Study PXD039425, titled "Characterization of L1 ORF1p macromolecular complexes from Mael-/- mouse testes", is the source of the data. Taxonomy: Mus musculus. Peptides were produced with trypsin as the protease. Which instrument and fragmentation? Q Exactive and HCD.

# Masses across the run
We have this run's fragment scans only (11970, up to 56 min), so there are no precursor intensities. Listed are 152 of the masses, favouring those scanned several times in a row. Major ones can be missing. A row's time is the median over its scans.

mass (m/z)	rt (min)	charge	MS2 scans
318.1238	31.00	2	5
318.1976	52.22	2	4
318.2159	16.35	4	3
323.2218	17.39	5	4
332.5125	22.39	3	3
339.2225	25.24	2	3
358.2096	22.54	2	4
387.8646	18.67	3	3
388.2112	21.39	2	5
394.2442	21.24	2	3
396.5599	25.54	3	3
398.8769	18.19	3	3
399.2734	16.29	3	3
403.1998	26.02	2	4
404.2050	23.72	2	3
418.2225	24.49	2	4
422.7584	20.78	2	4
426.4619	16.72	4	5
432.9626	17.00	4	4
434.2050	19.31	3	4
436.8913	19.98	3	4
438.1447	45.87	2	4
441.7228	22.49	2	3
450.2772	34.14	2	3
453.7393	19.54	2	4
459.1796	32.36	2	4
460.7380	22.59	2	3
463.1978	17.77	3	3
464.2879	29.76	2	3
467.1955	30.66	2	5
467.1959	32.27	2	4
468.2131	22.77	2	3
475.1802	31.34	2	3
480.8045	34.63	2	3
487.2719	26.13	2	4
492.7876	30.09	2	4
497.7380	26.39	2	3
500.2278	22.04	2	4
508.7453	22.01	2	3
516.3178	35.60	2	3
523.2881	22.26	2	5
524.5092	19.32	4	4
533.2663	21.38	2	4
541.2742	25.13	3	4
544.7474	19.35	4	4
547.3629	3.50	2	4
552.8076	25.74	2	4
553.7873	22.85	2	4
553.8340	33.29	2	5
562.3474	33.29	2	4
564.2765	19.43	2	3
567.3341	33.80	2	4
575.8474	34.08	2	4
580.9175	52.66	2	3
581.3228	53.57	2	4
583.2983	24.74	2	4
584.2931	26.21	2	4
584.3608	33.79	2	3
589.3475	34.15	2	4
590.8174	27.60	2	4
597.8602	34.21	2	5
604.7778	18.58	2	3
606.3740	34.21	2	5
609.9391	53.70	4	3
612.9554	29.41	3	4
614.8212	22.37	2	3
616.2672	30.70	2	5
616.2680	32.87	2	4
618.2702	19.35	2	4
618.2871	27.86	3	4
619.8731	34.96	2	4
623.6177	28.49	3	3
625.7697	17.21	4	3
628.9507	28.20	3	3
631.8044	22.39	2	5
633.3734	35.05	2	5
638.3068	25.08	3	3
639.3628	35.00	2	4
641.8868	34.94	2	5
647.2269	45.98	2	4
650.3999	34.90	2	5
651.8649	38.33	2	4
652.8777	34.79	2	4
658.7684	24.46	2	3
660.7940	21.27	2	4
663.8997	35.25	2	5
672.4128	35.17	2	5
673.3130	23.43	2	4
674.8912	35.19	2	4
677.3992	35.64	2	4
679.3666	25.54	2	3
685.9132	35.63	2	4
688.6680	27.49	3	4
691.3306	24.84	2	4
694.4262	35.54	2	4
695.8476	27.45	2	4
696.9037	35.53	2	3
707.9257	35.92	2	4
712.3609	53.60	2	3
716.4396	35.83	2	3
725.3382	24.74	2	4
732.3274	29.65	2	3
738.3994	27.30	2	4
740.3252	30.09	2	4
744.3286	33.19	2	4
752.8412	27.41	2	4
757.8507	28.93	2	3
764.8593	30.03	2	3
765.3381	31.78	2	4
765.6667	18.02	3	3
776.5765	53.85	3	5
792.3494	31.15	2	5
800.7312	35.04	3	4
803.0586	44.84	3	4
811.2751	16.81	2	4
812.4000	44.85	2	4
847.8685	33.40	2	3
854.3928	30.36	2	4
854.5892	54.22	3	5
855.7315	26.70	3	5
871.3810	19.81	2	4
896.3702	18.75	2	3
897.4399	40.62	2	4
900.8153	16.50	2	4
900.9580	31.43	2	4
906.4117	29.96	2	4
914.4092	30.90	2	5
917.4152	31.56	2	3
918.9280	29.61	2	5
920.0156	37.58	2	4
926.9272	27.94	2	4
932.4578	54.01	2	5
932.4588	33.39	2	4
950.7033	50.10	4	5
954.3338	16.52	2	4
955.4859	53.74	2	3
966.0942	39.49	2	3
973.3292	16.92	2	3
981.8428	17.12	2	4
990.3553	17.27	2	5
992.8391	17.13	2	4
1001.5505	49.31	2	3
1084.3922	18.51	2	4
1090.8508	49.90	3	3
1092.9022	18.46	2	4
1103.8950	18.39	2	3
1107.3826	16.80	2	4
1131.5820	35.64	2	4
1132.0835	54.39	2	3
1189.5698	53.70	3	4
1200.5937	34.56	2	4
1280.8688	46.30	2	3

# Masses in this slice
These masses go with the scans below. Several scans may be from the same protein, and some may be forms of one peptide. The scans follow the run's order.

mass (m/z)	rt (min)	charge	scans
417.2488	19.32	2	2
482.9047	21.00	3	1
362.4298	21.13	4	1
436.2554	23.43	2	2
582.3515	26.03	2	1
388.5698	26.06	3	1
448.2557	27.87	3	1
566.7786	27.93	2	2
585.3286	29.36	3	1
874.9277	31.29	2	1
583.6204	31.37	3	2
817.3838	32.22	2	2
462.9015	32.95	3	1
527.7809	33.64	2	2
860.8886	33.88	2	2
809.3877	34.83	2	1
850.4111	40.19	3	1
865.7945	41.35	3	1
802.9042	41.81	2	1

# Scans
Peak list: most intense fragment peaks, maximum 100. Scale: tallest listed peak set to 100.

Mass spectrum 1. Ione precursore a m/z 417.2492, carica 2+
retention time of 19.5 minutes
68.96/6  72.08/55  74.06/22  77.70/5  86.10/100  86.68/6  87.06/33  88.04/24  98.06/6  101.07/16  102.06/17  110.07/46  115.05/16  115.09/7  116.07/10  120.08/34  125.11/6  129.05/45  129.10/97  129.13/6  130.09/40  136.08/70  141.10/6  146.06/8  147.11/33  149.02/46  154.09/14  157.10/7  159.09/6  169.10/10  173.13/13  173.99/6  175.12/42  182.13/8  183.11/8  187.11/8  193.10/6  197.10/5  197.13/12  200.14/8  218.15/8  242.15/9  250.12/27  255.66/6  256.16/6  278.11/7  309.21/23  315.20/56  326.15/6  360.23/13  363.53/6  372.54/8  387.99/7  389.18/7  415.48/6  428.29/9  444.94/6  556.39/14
Possible identities:
1) NYKIPAK, probability 0.99
Ion assignments: 147.11 -> y1; 218.15 -> y2; 315.20 -> y3; 428.29 -> y4; 556.39 -> y5; 360.23 -> y6²⁺; 278.11 -> b2; 129.10 -> y1-H2O; 130.09 -> y1-NH3; 200.14 -> y2-H2O; 389.18 -> b3-NH3; 87.06 -> a1; 250.12 -> a2; 86.10 -> Imm-L/I; 136.08 -> Imm-Y

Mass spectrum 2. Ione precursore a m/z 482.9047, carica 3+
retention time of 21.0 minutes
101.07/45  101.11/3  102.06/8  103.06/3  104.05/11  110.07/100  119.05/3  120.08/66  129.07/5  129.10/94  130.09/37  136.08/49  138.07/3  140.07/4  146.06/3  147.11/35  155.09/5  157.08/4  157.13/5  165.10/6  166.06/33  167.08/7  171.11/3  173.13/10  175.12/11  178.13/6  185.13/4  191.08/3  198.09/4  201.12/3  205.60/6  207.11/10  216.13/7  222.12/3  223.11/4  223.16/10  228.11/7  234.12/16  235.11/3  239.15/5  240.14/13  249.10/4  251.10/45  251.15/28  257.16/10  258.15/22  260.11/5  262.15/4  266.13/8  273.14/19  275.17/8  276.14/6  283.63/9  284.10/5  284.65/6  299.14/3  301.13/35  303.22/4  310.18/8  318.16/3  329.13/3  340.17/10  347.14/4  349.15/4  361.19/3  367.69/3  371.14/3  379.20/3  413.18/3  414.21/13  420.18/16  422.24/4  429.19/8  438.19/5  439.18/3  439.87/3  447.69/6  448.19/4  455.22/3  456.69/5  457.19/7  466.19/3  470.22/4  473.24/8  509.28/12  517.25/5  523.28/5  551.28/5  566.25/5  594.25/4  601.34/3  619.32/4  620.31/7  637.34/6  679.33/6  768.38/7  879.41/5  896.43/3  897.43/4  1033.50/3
Possible identities:
1) IHYHQMQSFQK, probability 0.99
Ion assignments: 147.11 -> y1; 275.17 -> y2; 422.24 -> y3; 509.28 -> y4; 637.34 -> y5; 768.38 -> y6; 896.43 -> y7; 1033.50 -> y8; 517.25 -> y8²⁺; 251.15 -> b2; 414.21 -> b3; 551.28 -> b4; 276.14 -> b4²⁺; 679.33 -> b5; 340.17 -> b5²⁺; 129.10 -> y1-H2O; 130.09 -> y1-NH3; 257.16 -> y2-H2O; 258.15 -> y2-NH3; 619.32 -> y5-H2O; 620.31 -> y5-NH3; 879.41 -> y7-NH3; 223.16 -> a2; 523.28 -> a4; 207.11 -> internal-SF-CO; 235.11 -> internal-SF; 260.11 -> internal-QM; 266.13 -> internal-HQ; 273.14 -> internal-HY-CO; 301.13 -> internal-HY; 329.13 -> internal-MQS-H2O; 347.14 -> internal-MQS; 429.19 -> internal-YHQ; 438.19 -> internal-HYH; 566.25 -> internal-HYHQ; 101.07 -> Imm-Q; 101.11 -> Imm-K; 104.05 -> Imm-M; 110.07 -> Imm-H; 120.08 -> Imm-F; 136.08 -> Imm-Y

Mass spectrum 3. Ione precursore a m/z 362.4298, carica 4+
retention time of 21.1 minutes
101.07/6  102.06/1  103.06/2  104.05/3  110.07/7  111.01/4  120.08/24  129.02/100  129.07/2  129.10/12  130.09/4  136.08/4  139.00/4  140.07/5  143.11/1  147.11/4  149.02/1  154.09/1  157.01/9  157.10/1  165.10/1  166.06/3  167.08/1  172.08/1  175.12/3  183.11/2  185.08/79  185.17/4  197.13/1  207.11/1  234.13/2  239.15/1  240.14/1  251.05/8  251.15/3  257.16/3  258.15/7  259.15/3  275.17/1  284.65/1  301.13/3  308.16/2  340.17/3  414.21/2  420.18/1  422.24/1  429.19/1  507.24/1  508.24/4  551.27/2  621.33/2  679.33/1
Same neutral mass as scan 2, at another charge and at about the same time. The peaks in common include scan 2's b2, b3, b4, b5, b5²⁺, y1, y2 and y3.
Possible identities:
1) IHYHQMQSFQK, probability 0.99
Ion assignments: 147.11 -> y1; 275.17 -> y2; 422.24 -> y3; 251.15 -> b2; 414.21 -> b3; 551.27 -> b4; 679.33 -> b5; 340.17 -> b5²⁺; 129.10 -> y1-H2O; 130.09 -> y1-NH3; 257.16 -> y2-H2O; 258.15 -> y2-NH3; 508.24 -> y8-H2O²⁺; 429.19 -> internal-YHQ; 101.07 -> Imm-Q; 104.05 -> Imm-M; 110.07 -> Imm-H; 120.08 -> Imm-F; 136.08 -> Imm-Y

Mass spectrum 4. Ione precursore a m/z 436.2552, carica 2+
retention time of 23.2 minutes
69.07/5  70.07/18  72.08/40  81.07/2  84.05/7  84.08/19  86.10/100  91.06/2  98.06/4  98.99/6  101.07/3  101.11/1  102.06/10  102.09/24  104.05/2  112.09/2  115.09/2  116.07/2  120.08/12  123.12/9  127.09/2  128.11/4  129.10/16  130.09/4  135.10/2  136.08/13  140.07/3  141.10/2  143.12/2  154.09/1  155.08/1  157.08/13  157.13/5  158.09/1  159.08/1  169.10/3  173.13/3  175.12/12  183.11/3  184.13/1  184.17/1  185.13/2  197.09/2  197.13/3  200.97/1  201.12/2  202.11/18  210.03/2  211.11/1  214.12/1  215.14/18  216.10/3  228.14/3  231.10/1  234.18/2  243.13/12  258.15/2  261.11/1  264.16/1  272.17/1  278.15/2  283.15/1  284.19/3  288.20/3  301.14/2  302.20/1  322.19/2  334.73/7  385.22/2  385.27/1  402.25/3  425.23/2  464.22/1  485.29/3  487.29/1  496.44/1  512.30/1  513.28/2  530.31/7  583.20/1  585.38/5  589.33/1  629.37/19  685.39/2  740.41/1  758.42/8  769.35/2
Possible identities:
1) IEVQNLR, probability 0.99
Ion assignments: 175.12 -> y1; 288.20 -> y2; 402.25 -> y3; 530.31 -> y4; 629.37 -> y5; 758.42 -> y6; 243.13 -> b2; 158.09 -> y1-NH3; 385.22 -> y3-NH3; 512.30 -> y4-H2O; 513.28 -> y4-NH3; 740.41 -> y6-H2O; 215.14 -> a2; 228.14 -> internal-VQ; 72.08 -> Imm-V; 84.05 -> Imm-E-H2O; 86.10 -> Imm-L/I; 101.07 -> Imm-Q; 102.06 -> Imm-E; 112.09 -> Imm-R-NH3

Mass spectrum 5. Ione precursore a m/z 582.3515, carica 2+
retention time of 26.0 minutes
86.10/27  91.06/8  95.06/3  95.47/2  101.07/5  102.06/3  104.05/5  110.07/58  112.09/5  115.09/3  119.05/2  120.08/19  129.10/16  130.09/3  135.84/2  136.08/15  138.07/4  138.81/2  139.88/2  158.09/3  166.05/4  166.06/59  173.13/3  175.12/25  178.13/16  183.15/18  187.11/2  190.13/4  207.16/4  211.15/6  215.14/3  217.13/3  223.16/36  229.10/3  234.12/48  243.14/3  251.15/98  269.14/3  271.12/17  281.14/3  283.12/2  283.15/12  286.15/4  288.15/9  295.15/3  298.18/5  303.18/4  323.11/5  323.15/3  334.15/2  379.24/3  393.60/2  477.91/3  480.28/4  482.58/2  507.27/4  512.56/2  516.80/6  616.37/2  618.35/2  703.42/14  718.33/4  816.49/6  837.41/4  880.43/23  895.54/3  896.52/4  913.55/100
Possible identities:
1) LHPISVTLQR, probability 0.99
Ion assignments: 175.12 -> y1; 303.18 -> y2; 616.37 -> y5; 703.42 -> y6; 816.49 -> y7; 913.55 -> y8; 251.15 -> b2; 158.09 -> y1-NH3; 286.15 -> y2-NH3; 895.54 -> y8-H2O; 896.52 -> y8-NH3; 516.80 -> y9-H2O²⁺; 223.16 -> a2; 183.15 -> internal-PI-CO; 187.11 -> internal-SV; 211.15 -> internal-PI; 215.14 -> internal-TL; 298.18 -> internal-PIS; 86.10 -> Imm-L/I; 101.07 -> Imm-Q; 110.07 -> Imm-H; 112.09 -> Imm-R-NH3

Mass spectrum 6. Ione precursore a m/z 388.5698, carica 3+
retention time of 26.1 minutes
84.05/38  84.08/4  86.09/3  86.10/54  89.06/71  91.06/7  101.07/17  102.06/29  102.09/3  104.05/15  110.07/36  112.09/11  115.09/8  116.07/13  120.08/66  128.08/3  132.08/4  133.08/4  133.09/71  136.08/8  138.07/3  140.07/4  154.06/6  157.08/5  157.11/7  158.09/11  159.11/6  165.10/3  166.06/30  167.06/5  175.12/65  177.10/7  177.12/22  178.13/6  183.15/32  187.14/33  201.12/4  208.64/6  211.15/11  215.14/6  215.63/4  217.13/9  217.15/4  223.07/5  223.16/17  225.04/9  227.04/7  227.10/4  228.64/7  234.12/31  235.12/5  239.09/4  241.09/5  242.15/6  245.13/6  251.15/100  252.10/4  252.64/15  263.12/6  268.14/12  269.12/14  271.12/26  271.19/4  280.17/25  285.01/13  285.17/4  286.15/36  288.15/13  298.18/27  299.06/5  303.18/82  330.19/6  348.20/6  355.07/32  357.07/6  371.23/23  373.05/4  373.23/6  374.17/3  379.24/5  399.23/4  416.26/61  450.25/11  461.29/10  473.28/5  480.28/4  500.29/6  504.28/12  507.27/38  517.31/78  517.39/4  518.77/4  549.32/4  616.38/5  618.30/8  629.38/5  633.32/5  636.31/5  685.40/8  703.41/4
The same neutral mass as scan 5, in a different charge state and at about the same time. Shared peaks include scan 5's b2, y1, y2, y5 and y6.
Possible identities:
1) LHPISVTLQR, probability 0.99
Ion assignments: 175.12 -> y1; 303.18 -> y2; 416.26 -> y3; 208.64 -> y3²⁺; 517.31 -> y4; 616.38 -> y5; 703.41 -> y6; 251.15 -> b2; 348.20 -> b3; 461.29 -> b4; 157.11 -> y1-H2O; 158.09 -> y1-NH3; 285.17 -> y2-H2O; 286.15 -> y2-NH3; 399.23 -> y3-NH3; 500.29 -> y4-NH3; 685.40 -> y6-H2O; 330.19 -> b3-H2O; 629.38 -> b6-H2O; 223.16 -> a2; 280.17 -> internal-PIS-H2O; 298.18 -> internal-PIS; 84.05 -> Imm-Q-NH3; 86.10 -> Imm-L/I; 101.07 -> Imm-Q; 110.07 -> Imm-H; 112.09 -> Imm-R-NH3

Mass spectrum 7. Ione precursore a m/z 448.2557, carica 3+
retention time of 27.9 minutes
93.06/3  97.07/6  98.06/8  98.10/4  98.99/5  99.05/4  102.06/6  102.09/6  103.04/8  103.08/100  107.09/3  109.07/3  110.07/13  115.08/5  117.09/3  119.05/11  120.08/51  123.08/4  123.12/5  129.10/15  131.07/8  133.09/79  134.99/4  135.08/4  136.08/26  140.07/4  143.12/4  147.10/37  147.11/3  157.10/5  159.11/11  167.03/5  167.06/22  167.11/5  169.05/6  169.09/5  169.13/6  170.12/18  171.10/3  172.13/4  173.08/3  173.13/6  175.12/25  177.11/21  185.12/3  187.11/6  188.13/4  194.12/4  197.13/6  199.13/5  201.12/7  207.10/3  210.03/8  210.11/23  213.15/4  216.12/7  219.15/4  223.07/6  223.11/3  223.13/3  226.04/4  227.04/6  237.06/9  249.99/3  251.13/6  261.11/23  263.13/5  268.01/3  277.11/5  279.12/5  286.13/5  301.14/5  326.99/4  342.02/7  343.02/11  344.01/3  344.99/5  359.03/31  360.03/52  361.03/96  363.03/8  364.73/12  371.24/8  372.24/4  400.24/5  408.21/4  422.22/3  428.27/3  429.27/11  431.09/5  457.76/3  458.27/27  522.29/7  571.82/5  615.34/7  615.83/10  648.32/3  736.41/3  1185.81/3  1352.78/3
Possible identities:
1) LSVEADINGLRR, probability 0.70
Ion assignments: 175.12 -> y1; 364.73 -> y6²⁺; 457.76 -> y8²⁺; 522.29 -> y9²⁺; 571.82 -> y10²⁺; 615.34 -> y11²⁺; 201.12 -> b2; 173.13 -> a2; 102.06 -> Imm-E

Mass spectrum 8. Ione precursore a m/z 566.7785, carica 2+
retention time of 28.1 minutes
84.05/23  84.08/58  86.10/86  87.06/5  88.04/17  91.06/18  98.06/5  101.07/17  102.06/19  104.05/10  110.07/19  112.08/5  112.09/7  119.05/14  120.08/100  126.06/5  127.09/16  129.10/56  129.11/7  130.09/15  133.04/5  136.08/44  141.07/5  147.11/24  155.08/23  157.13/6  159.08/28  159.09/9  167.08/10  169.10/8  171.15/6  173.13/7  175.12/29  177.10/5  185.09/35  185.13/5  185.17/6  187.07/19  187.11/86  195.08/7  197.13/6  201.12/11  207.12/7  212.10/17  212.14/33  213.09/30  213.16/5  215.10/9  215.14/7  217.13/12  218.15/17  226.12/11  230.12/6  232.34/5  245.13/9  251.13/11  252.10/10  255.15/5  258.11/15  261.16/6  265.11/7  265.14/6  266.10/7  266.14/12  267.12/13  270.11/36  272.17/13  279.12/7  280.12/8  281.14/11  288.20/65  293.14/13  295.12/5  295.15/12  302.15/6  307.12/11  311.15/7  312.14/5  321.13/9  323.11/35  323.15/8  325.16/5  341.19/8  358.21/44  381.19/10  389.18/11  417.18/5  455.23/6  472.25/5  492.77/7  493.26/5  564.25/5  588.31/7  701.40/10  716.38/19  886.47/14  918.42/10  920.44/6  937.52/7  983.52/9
Possible identities:
1) DPGFFPNPNK, probability 0.99
Ion assignments: 147.11 -> y1; 261.16 -> y2; 358.21 -> y3; 472.25 -> y4; 716.38 -> y6; 213.09 -> b2; 270.11 -> b3; 417.18 -> b4; 564.25 -> b5; 129.10 -> y1-H2O; 130.09 -> y1-NH3; 341.19 -> y3-NH3; 455.23 -> y4-NH3; 195.08 -> b2-H2O; 252.10 -> b3-H2O; 88.04 -> a1; 185.09 -> a2; 389.18 -> a4; 302.15 -> internal-PGF; 84.08 -> Imm-K-NH3; 87.06 -> Imm-N; 120.08 -> Imm-F

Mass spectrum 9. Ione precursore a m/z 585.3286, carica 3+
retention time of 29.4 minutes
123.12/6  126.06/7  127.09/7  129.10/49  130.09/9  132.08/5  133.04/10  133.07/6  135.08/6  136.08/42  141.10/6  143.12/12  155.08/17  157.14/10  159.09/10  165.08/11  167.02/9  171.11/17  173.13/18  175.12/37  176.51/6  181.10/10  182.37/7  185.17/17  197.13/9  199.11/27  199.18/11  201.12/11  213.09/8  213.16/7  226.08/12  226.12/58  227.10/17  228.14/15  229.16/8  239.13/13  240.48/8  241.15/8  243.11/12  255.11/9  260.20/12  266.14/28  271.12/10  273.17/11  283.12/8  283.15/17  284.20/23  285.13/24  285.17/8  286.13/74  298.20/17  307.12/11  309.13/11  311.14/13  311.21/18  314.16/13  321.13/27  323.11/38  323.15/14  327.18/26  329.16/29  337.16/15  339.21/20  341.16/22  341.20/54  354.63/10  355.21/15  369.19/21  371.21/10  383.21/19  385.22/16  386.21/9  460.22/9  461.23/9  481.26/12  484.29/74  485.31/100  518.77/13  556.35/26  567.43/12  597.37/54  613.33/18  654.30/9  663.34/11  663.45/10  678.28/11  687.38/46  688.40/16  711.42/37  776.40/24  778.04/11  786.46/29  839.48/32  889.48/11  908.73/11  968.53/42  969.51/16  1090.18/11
Possible identities:
1) DRIVLNQEVMAPGAIK, probability 0.99
Ion assignments: 260.20 -> y2; 485.31 -> y5; 556.35 -> y6; 687.38 -> y7; 786.46 -> y8; 385.22 -> b3; 484.29 -> b4; 597.37 -> b5; 711.42 -> b6; 839.48 -> b7; 968.53 -> b8; 129.10 -> y1-H2O; 130.09 -> y1-NH3; 255.11 -> b2-NH3; 226.12 -> internal-APG; 339.21 -> internal-PGAI

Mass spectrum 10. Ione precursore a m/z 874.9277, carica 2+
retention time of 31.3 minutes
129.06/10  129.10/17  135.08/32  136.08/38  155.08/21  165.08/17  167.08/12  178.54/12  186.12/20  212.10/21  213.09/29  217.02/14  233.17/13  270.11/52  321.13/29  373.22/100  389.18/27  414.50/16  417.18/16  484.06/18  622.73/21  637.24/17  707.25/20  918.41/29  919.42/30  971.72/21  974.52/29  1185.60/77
Against scan 8, the neutral mass is about 616.30 Da heavier. Recurring here: that scan's b2, b3 and b4. Shifted by that mass: scan 8's y3 to 974.52 (y8 here).
Possible identities:
1) DPGFFPNPNKFDPTR, probability 0.90
Ion assignments: 373.22 -> y3; 974.52 -> y8; 1185.60 -> y10; 213.09 -> b2; 270.11 -> b3; 417.18 -> b4; 389.18 -> a4

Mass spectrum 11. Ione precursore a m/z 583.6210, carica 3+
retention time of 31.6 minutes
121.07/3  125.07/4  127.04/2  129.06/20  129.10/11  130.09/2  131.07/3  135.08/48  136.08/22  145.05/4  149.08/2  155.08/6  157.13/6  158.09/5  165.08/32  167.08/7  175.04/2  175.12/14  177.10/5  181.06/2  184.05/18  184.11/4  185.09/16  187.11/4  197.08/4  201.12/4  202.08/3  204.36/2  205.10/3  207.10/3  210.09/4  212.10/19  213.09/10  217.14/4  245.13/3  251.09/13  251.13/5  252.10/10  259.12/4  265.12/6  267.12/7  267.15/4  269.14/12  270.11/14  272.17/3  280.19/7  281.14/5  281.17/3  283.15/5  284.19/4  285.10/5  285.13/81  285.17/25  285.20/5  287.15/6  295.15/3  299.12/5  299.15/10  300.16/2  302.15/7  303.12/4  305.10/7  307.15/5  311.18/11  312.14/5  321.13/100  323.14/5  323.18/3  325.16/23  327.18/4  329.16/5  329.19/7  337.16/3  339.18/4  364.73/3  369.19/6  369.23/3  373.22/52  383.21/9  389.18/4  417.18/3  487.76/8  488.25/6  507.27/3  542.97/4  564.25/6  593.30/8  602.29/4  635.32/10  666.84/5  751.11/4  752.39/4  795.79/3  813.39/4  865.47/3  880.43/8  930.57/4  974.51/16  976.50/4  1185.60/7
Same neutral mass as scan 10, at another charge and at about the same time. Recurring here: that scan's b2, b3, b4, y3, y8 and y10.
Possible identities:
1) DPGFFPNPNKFDPTR, probability 0.99
Ion assignments: 175.12 -> y1; 373.22 -> y3; 488.25 -> y4; 635.32 -> y5; 974.51 -> y8; 487.76 -> y8²⁺; 1185.60 -> y10; 593.30 -> y10²⁺; 666.84 -> y11²⁺; 213.09 -> b2; 270.11 -> b3; 417.18 -> b4; 564.25 -> b5; 158.09 -> y1-NH3; 252.10 -> b3-H2O; 185.09 -> a2; 389.18 -> a4; 302.15 -> internal-PGF

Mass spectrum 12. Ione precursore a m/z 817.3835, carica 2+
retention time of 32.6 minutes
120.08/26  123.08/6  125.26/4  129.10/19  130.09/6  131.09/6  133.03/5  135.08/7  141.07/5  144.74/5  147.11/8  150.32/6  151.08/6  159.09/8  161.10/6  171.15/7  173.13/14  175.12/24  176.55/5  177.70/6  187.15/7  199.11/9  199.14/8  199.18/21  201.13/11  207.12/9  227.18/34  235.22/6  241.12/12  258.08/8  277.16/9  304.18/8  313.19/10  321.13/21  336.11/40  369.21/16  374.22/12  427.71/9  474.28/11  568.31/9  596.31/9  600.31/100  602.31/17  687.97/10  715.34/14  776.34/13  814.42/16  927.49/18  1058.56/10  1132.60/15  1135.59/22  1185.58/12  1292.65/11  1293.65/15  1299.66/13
Possible identities:
1) MGM(ox)LEEIVDPEAQR, probability 0.60
2) M(ox)GMLEEIVDPEAQR, probability 0.40
Ion assignments under the best match: 175.12 -> y1; 374.22 -> y3; 600.31 -> y5; 715.34 -> y6; 927.49 -> y8; 1185.58 -> y10; 336.11 -> b3

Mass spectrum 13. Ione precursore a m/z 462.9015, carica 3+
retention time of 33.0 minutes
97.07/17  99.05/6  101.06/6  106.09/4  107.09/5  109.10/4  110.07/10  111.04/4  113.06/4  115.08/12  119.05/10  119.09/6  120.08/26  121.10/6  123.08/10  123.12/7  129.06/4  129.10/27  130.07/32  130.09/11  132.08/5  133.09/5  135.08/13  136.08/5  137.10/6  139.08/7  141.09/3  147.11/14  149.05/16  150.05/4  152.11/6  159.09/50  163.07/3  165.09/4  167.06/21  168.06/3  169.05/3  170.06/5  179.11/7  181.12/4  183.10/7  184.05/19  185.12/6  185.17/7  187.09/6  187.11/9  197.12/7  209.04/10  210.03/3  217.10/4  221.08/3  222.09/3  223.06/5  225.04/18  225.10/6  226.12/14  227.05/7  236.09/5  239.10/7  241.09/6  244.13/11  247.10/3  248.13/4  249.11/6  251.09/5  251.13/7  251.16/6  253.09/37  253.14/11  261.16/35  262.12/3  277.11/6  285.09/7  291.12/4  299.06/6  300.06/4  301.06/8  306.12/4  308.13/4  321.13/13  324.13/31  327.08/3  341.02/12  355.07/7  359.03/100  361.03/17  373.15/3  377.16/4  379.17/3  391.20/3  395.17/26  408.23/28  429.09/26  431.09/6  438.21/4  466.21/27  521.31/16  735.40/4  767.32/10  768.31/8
Possible identities:
1) DHAAAWDVIFNK, probability 0.99
Ion assignments: 147.11 -> y1; 261.16 -> y2; 408.23 -> y3; 521.31 -> y4; 735.40 -> y6; 253.09 -> b2; 324.13 -> b3; 395.17 -> b4; 466.21 -> b5; 767.32 -> b7; 129.10 -> y1-H2O; 130.09 -> y1-NH3; 244.13 -> y2-NH3; 391.20 -> y3-NH3; 306.12 -> b3-H2O; 377.16 -> b4-H2O; 225.10 -> a2; 438.21 -> a5; 373.15 -> internal-AWD; 110.07 -> Imm-H; 120.08 -> Imm-F; 159.09 -> Imm-W

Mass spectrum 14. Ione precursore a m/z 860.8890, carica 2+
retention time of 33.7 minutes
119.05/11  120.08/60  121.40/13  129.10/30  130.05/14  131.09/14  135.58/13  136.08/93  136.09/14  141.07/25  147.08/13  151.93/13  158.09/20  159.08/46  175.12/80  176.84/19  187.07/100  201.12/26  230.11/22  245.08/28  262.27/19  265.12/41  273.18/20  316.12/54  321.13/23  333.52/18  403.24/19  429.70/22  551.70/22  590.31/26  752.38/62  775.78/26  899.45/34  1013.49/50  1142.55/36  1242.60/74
Possible identities:
1) ADEYTQNFYWDLR, probability 0.99
Ion assignments: 175.12 -> y1; 752.38 -> y5; 899.45 -> y6; 1013.49 -> y7; 1242.60 -> y9; 187.07 -> b2; 316.12 -> b3; 158.09 -> y1-NH3; 159.08 -> a2; 230.11 -> internal-TQ; 245.08 -> internal-DE; 265.12 -> internal-YT; 120.08 -> Imm-F; 136.08 -> Imm-Y

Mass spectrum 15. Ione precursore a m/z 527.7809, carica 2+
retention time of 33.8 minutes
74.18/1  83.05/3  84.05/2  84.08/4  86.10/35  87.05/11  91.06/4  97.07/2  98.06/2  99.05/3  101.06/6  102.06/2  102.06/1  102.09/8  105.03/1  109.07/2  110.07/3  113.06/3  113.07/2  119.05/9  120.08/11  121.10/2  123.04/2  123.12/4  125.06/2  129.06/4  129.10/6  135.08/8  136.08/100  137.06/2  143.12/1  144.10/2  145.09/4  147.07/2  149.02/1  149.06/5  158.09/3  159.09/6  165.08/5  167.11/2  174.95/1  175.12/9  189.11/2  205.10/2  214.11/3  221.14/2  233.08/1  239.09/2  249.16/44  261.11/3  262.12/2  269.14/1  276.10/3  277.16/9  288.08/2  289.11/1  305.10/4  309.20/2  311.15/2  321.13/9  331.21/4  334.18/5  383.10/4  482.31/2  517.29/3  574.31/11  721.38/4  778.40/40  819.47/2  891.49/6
Possible identities:
1) YLGFGWGVR, probability 0.99
Ion assignments: 175.12 -> y1; 331.21 -> y3; 517.29 -> y4; 574.31 -> y5; 721.38 -> y6; 778.40 -> y7; 891.49 -> y8; 277.16 -> b2; 334.18 -> b3; 158.09 -> y1-NH3; 249.16 -> a2; 86.10 -> Imm-L/I; 120.08 -> Imm-F; 136.08 -> Imm-Y; 159.09 -> Imm-W

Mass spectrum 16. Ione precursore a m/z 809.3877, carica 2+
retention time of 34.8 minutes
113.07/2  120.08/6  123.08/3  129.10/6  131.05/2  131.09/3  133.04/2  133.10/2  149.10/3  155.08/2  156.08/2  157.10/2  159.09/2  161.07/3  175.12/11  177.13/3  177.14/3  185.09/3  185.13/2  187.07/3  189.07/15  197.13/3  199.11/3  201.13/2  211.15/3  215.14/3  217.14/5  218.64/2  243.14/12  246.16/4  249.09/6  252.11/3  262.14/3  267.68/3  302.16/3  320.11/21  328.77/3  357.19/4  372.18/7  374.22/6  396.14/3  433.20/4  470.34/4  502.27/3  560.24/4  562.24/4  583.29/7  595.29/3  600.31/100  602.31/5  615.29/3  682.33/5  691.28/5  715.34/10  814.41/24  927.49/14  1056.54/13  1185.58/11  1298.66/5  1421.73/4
Possible identities:
1) MGMLEEIVDPEAQR, probability 0.98
Ion assignments: 175.12 -> y1; 374.22 -> y3; 600.31 -> y5; 715.34 -> y6; 814.41 -> y7; 927.49 -> y8; 1056.54 -> y9; 1185.58 -> y10; 1298.66 -> y11; 189.07 -> b2; 320.11 -> b3; 433.20 -> b4; 562.24 -> b5; 691.28 -> b6; 357.19 -> y3-NH3; 583.29 -> y5-NH3; 161.07 -> a2; 215.14 -> internal-LE-CO; 243.14 -> internal-LE; 372.18 -> internal-LEE

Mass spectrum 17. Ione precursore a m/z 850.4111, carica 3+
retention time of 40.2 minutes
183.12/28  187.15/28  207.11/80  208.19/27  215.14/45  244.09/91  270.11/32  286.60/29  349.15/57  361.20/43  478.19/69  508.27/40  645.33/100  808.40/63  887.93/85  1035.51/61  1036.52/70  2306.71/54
Possible identities:
1) SFNEIPSPGDNGWLNLYHFWR, probability 0.90
Ion assignments: 361.20 -> y2; 508.27 -> y3; 645.33 -> y4; 808.40 -> y5; 1035.51 -> y7; 887.93 -> y14²⁺; 1036.52 -> y17²⁺; 349.15 -> b3; 478.19 -> b4; 207.11 -> a2; 244.09 -> internal-NE; 270.11 -> internal-PGD

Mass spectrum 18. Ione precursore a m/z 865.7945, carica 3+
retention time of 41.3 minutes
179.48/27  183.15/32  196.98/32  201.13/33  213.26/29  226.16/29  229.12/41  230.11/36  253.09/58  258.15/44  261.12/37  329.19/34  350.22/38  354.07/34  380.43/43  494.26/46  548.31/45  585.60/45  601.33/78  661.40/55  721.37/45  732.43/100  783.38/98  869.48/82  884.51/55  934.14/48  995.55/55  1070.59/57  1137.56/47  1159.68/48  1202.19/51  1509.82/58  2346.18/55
Possible identities:
1) VIHDNFGIVEGLMTTVHAITATQK, probability 0.90
Ion assignments: 548.31 -> y5; 661.40 -> y6; 732.43 -> y7; 869.48 -> y8; 350.22 -> b3; 783.38 -> b7; 258.15 -> y2-NH3

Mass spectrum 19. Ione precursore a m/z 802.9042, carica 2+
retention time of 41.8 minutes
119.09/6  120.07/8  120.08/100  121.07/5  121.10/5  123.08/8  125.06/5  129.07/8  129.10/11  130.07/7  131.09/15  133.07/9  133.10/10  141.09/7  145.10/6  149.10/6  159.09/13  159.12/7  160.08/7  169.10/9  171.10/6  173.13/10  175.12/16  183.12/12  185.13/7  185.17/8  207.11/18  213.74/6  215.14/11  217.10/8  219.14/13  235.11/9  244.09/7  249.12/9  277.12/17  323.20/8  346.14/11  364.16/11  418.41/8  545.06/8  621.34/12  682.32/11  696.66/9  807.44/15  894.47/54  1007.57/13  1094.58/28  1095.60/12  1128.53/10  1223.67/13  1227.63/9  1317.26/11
Possible identities:
1) FSFESISSVIFGER, probability 0.99
Ion assignments: 175.12 -> y1; 621.34 -> y5; 807.44 -> y7; 894.47 -> y8; 1007.57 -> y9; 1094.58 -> y10; 235.11 -> b2; 217.10 -> b2-H2O; 364.16 -> b3-H2O; 207.11 -> a2; 249.12 -> internal-FE-CO; 277.12 -> internal-FE; 120.08 -> Imm-F

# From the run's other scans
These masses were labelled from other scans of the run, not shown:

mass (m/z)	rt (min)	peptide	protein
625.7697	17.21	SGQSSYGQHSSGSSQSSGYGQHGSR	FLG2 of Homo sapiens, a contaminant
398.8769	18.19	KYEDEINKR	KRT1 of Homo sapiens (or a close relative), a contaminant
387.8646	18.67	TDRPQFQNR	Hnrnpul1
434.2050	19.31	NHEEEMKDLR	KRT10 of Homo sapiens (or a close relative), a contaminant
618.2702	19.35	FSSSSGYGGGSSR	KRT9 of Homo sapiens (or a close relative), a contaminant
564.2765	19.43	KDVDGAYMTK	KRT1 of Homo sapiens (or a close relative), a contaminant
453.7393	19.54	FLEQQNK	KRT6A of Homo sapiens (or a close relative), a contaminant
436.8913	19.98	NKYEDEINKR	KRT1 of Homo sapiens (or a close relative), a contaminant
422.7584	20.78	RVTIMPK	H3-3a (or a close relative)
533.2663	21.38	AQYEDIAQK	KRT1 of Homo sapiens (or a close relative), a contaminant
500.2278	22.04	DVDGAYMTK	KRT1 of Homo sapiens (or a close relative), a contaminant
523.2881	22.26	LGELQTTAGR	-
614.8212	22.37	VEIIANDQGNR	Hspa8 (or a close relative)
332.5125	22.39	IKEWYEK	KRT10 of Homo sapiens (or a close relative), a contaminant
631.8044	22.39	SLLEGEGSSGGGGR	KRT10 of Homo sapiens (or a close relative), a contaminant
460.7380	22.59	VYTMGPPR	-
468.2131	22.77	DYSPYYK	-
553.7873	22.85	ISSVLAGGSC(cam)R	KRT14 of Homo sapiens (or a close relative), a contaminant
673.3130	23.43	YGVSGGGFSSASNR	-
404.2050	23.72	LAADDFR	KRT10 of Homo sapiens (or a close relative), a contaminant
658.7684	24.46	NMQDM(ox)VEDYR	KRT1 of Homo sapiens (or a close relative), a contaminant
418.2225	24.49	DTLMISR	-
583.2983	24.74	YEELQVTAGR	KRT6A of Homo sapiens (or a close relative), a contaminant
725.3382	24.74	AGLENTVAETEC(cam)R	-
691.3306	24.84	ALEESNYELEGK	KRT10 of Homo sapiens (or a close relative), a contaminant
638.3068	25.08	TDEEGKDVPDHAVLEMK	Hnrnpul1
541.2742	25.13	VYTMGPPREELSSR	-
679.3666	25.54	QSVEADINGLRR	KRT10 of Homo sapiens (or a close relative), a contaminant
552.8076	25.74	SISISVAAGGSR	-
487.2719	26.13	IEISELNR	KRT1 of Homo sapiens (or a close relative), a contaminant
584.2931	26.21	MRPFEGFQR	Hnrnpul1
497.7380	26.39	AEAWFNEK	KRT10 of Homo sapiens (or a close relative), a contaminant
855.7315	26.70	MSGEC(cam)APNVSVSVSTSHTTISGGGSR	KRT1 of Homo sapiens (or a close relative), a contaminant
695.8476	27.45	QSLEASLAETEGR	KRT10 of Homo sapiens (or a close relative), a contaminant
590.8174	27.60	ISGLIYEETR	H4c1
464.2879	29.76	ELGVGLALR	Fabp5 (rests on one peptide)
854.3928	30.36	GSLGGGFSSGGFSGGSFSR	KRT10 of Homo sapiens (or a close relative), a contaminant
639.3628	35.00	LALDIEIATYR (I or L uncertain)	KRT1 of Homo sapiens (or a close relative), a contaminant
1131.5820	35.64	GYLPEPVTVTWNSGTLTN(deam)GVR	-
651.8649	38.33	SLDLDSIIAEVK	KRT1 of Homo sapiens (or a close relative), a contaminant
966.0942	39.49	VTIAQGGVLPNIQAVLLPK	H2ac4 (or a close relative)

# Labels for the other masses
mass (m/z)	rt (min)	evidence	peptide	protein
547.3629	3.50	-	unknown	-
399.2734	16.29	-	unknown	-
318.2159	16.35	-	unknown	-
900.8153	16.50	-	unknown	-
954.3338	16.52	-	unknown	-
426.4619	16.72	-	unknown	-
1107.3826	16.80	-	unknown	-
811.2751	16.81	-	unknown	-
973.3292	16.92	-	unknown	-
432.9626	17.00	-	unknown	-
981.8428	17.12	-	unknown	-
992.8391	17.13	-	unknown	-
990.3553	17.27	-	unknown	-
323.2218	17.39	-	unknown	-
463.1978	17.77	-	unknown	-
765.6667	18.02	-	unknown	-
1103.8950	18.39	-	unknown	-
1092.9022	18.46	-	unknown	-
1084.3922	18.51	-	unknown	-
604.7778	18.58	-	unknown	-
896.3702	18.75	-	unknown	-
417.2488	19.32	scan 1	NYKIPAK	Cyp11a1
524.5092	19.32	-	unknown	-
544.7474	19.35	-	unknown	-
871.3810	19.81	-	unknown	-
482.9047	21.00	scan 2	IHYHQMQSFQK	Cyp11a1
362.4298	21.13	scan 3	IHYHQMQSFQK	Cyp11a1
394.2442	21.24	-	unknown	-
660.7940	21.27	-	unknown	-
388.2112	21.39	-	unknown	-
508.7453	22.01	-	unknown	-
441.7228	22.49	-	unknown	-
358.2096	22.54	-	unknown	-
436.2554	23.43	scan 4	IEVQNLR	Cyp11a1
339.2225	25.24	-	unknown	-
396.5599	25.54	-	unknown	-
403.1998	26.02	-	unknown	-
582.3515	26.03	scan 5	LHPISVTLQR	Cyp11a1
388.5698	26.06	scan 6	LHPISVTLQR	Cyp11a1
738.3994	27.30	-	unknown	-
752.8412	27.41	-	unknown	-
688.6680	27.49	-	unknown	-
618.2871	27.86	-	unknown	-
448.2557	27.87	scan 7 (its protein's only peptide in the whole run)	LSVEADINGLRR (uncertain)	KRT17 of Homo sapiens (or a close relative), a contaminant, if the peptide is right (rests on one peptide)
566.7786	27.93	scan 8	DPGFFPNPNK	Cyp11a1
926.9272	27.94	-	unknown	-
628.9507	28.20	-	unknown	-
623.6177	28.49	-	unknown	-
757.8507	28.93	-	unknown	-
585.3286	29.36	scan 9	DRIVLNQEVMAPGAIK	Cyp11a1
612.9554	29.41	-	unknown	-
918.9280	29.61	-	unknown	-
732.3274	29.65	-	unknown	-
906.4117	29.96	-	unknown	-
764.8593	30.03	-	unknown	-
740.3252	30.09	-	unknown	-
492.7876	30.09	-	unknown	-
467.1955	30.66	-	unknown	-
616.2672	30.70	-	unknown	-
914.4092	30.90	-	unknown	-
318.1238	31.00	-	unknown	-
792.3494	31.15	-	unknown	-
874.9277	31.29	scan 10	DPGFFPNPNKFDPTR	Cyp11a1
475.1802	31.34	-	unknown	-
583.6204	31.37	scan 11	DPGFFPNPNKFDPTR	Cyp11a1
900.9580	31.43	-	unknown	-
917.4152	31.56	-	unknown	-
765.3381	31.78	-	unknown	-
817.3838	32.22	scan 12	MGM(ox)LEEIVDPEAQR (site uncertain)	Cyp11a1
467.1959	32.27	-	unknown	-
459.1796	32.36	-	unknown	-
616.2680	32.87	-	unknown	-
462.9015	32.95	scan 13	DHAAAWDVIFNK	Cyp11a1
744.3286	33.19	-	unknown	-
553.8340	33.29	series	likely an ethoxylated polymer, one of a series 44.026 Da apart in neutral mass	-
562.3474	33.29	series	likely an ethoxylated polymer, one of a series 44.026 Da apart in neutral mass	-
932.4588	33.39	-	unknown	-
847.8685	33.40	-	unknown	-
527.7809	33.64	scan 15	YLGFGWGVR	Cyp11a1
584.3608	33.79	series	likely an ethoxylated polymer, one of a series 44.026 Da apart in neutral mass	-
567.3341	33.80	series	likely an ethoxylated polymer, one of a series 44.026 Da apart in neutral mass	-
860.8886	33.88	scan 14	ADEYTQNFYWDLR	Cyp11a1
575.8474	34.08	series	likely an ethoxylated polymer, one of a series 44.026 Da apart in neutral mass	-
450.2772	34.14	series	likely an ethoxylated polymer, one of a series 44.026 Da apart in neutral mass	-
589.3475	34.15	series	likely an ethoxylated polymer, one of a series 44.026 Da apart in neutral mass	-
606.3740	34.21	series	likely an ethoxylated polymer, one of a series 44.026 Da apart in neutral mass	-
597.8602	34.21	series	likely an ethoxylated polymer, one of a series 44.026 Da apart in neutral mass	-
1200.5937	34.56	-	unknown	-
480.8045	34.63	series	likely an ethoxylated polymer, one of a series 44.026 Da apart in neutral mass	-
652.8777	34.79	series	likely an ethoxylated polymer, one of a series 44.026 Da apart in neutral mass	-
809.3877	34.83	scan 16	MGMLEEIVDPEAQR	Cyp11a1
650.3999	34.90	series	likely an ethoxylated polymer, one of a series 44.026 Da apart in neutral mass	-
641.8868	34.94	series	likely an ethoxylated polymer, one of a series 44.026 Da apart in neutral mass	-
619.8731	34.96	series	likely an ethoxylated polymer, one of a series 44.026 Da apart in neutral mass	-
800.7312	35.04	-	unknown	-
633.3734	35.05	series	likely an ethoxylated polymer, one of a series 44.026 Da apart in neutral mass	-
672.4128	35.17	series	likely an ethoxylated polymer, one of a series 44.026 Da apart in neutral mass	-
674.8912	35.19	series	likely an ethoxylated polymer, one of a series 44.026 Da apart in neutral mass	-
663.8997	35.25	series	likely an ethoxylated polymer, one of a series 44.026 Da apart in neutral mass	-
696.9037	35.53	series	likely an ethoxylated polymer, one of a series 44.026 Da apart in neutral mass	-
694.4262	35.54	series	likely an ethoxylated polymer, one of a series 44.026 Da apart in neutral mass	-
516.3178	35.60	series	likely an ethoxylated polymer, one of a series 44.026 Da apart in neutral mass	-
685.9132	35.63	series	likely an ethoxylated polymer, one of a series 44.026 Da apart in neutral mass	-
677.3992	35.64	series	likely an ethoxylated polymer, one of a series 44.026 Da apart in neutral mass	-
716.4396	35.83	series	likely an ethoxylated polymer, one of a series 44.026 Da apart in neutral mass	-
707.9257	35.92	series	likely an ethoxylated polymer, one of a series 44.026 Da apart in neutral mass	-
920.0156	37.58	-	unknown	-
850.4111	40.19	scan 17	SFNEIPSPGDNGWLNLYHFWR	Cyp11a1
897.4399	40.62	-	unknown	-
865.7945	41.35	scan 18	VIHDNFGIVEGLMTTVHAITATQK	Gapdh
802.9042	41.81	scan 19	FSFESISSVIFGER	Cyp11a1
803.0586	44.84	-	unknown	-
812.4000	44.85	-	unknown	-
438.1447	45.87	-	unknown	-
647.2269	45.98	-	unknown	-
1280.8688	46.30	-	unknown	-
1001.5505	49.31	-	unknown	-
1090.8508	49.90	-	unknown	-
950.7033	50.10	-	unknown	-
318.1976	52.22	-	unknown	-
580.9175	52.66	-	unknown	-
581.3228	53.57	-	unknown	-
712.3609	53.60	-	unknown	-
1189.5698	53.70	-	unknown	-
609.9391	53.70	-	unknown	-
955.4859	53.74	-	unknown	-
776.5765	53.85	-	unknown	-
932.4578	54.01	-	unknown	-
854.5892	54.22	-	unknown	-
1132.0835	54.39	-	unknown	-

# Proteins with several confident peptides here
- Scans 1, 2, 3, 4, 5, 6, 8, 9, 10, 11, 12, 13, 14, 15, 16, 17 and 19: 13 peptides of Cholesterol side-chain cleavage enzyme, mitochondrial (Cyp11a1, Q9QZ82). These scans cover residues 44-64, 71-81, 147-162, 202-229, 262-286, 383-392, 402-408, 421-435, 448-456 and 481-487 of its 526 residues.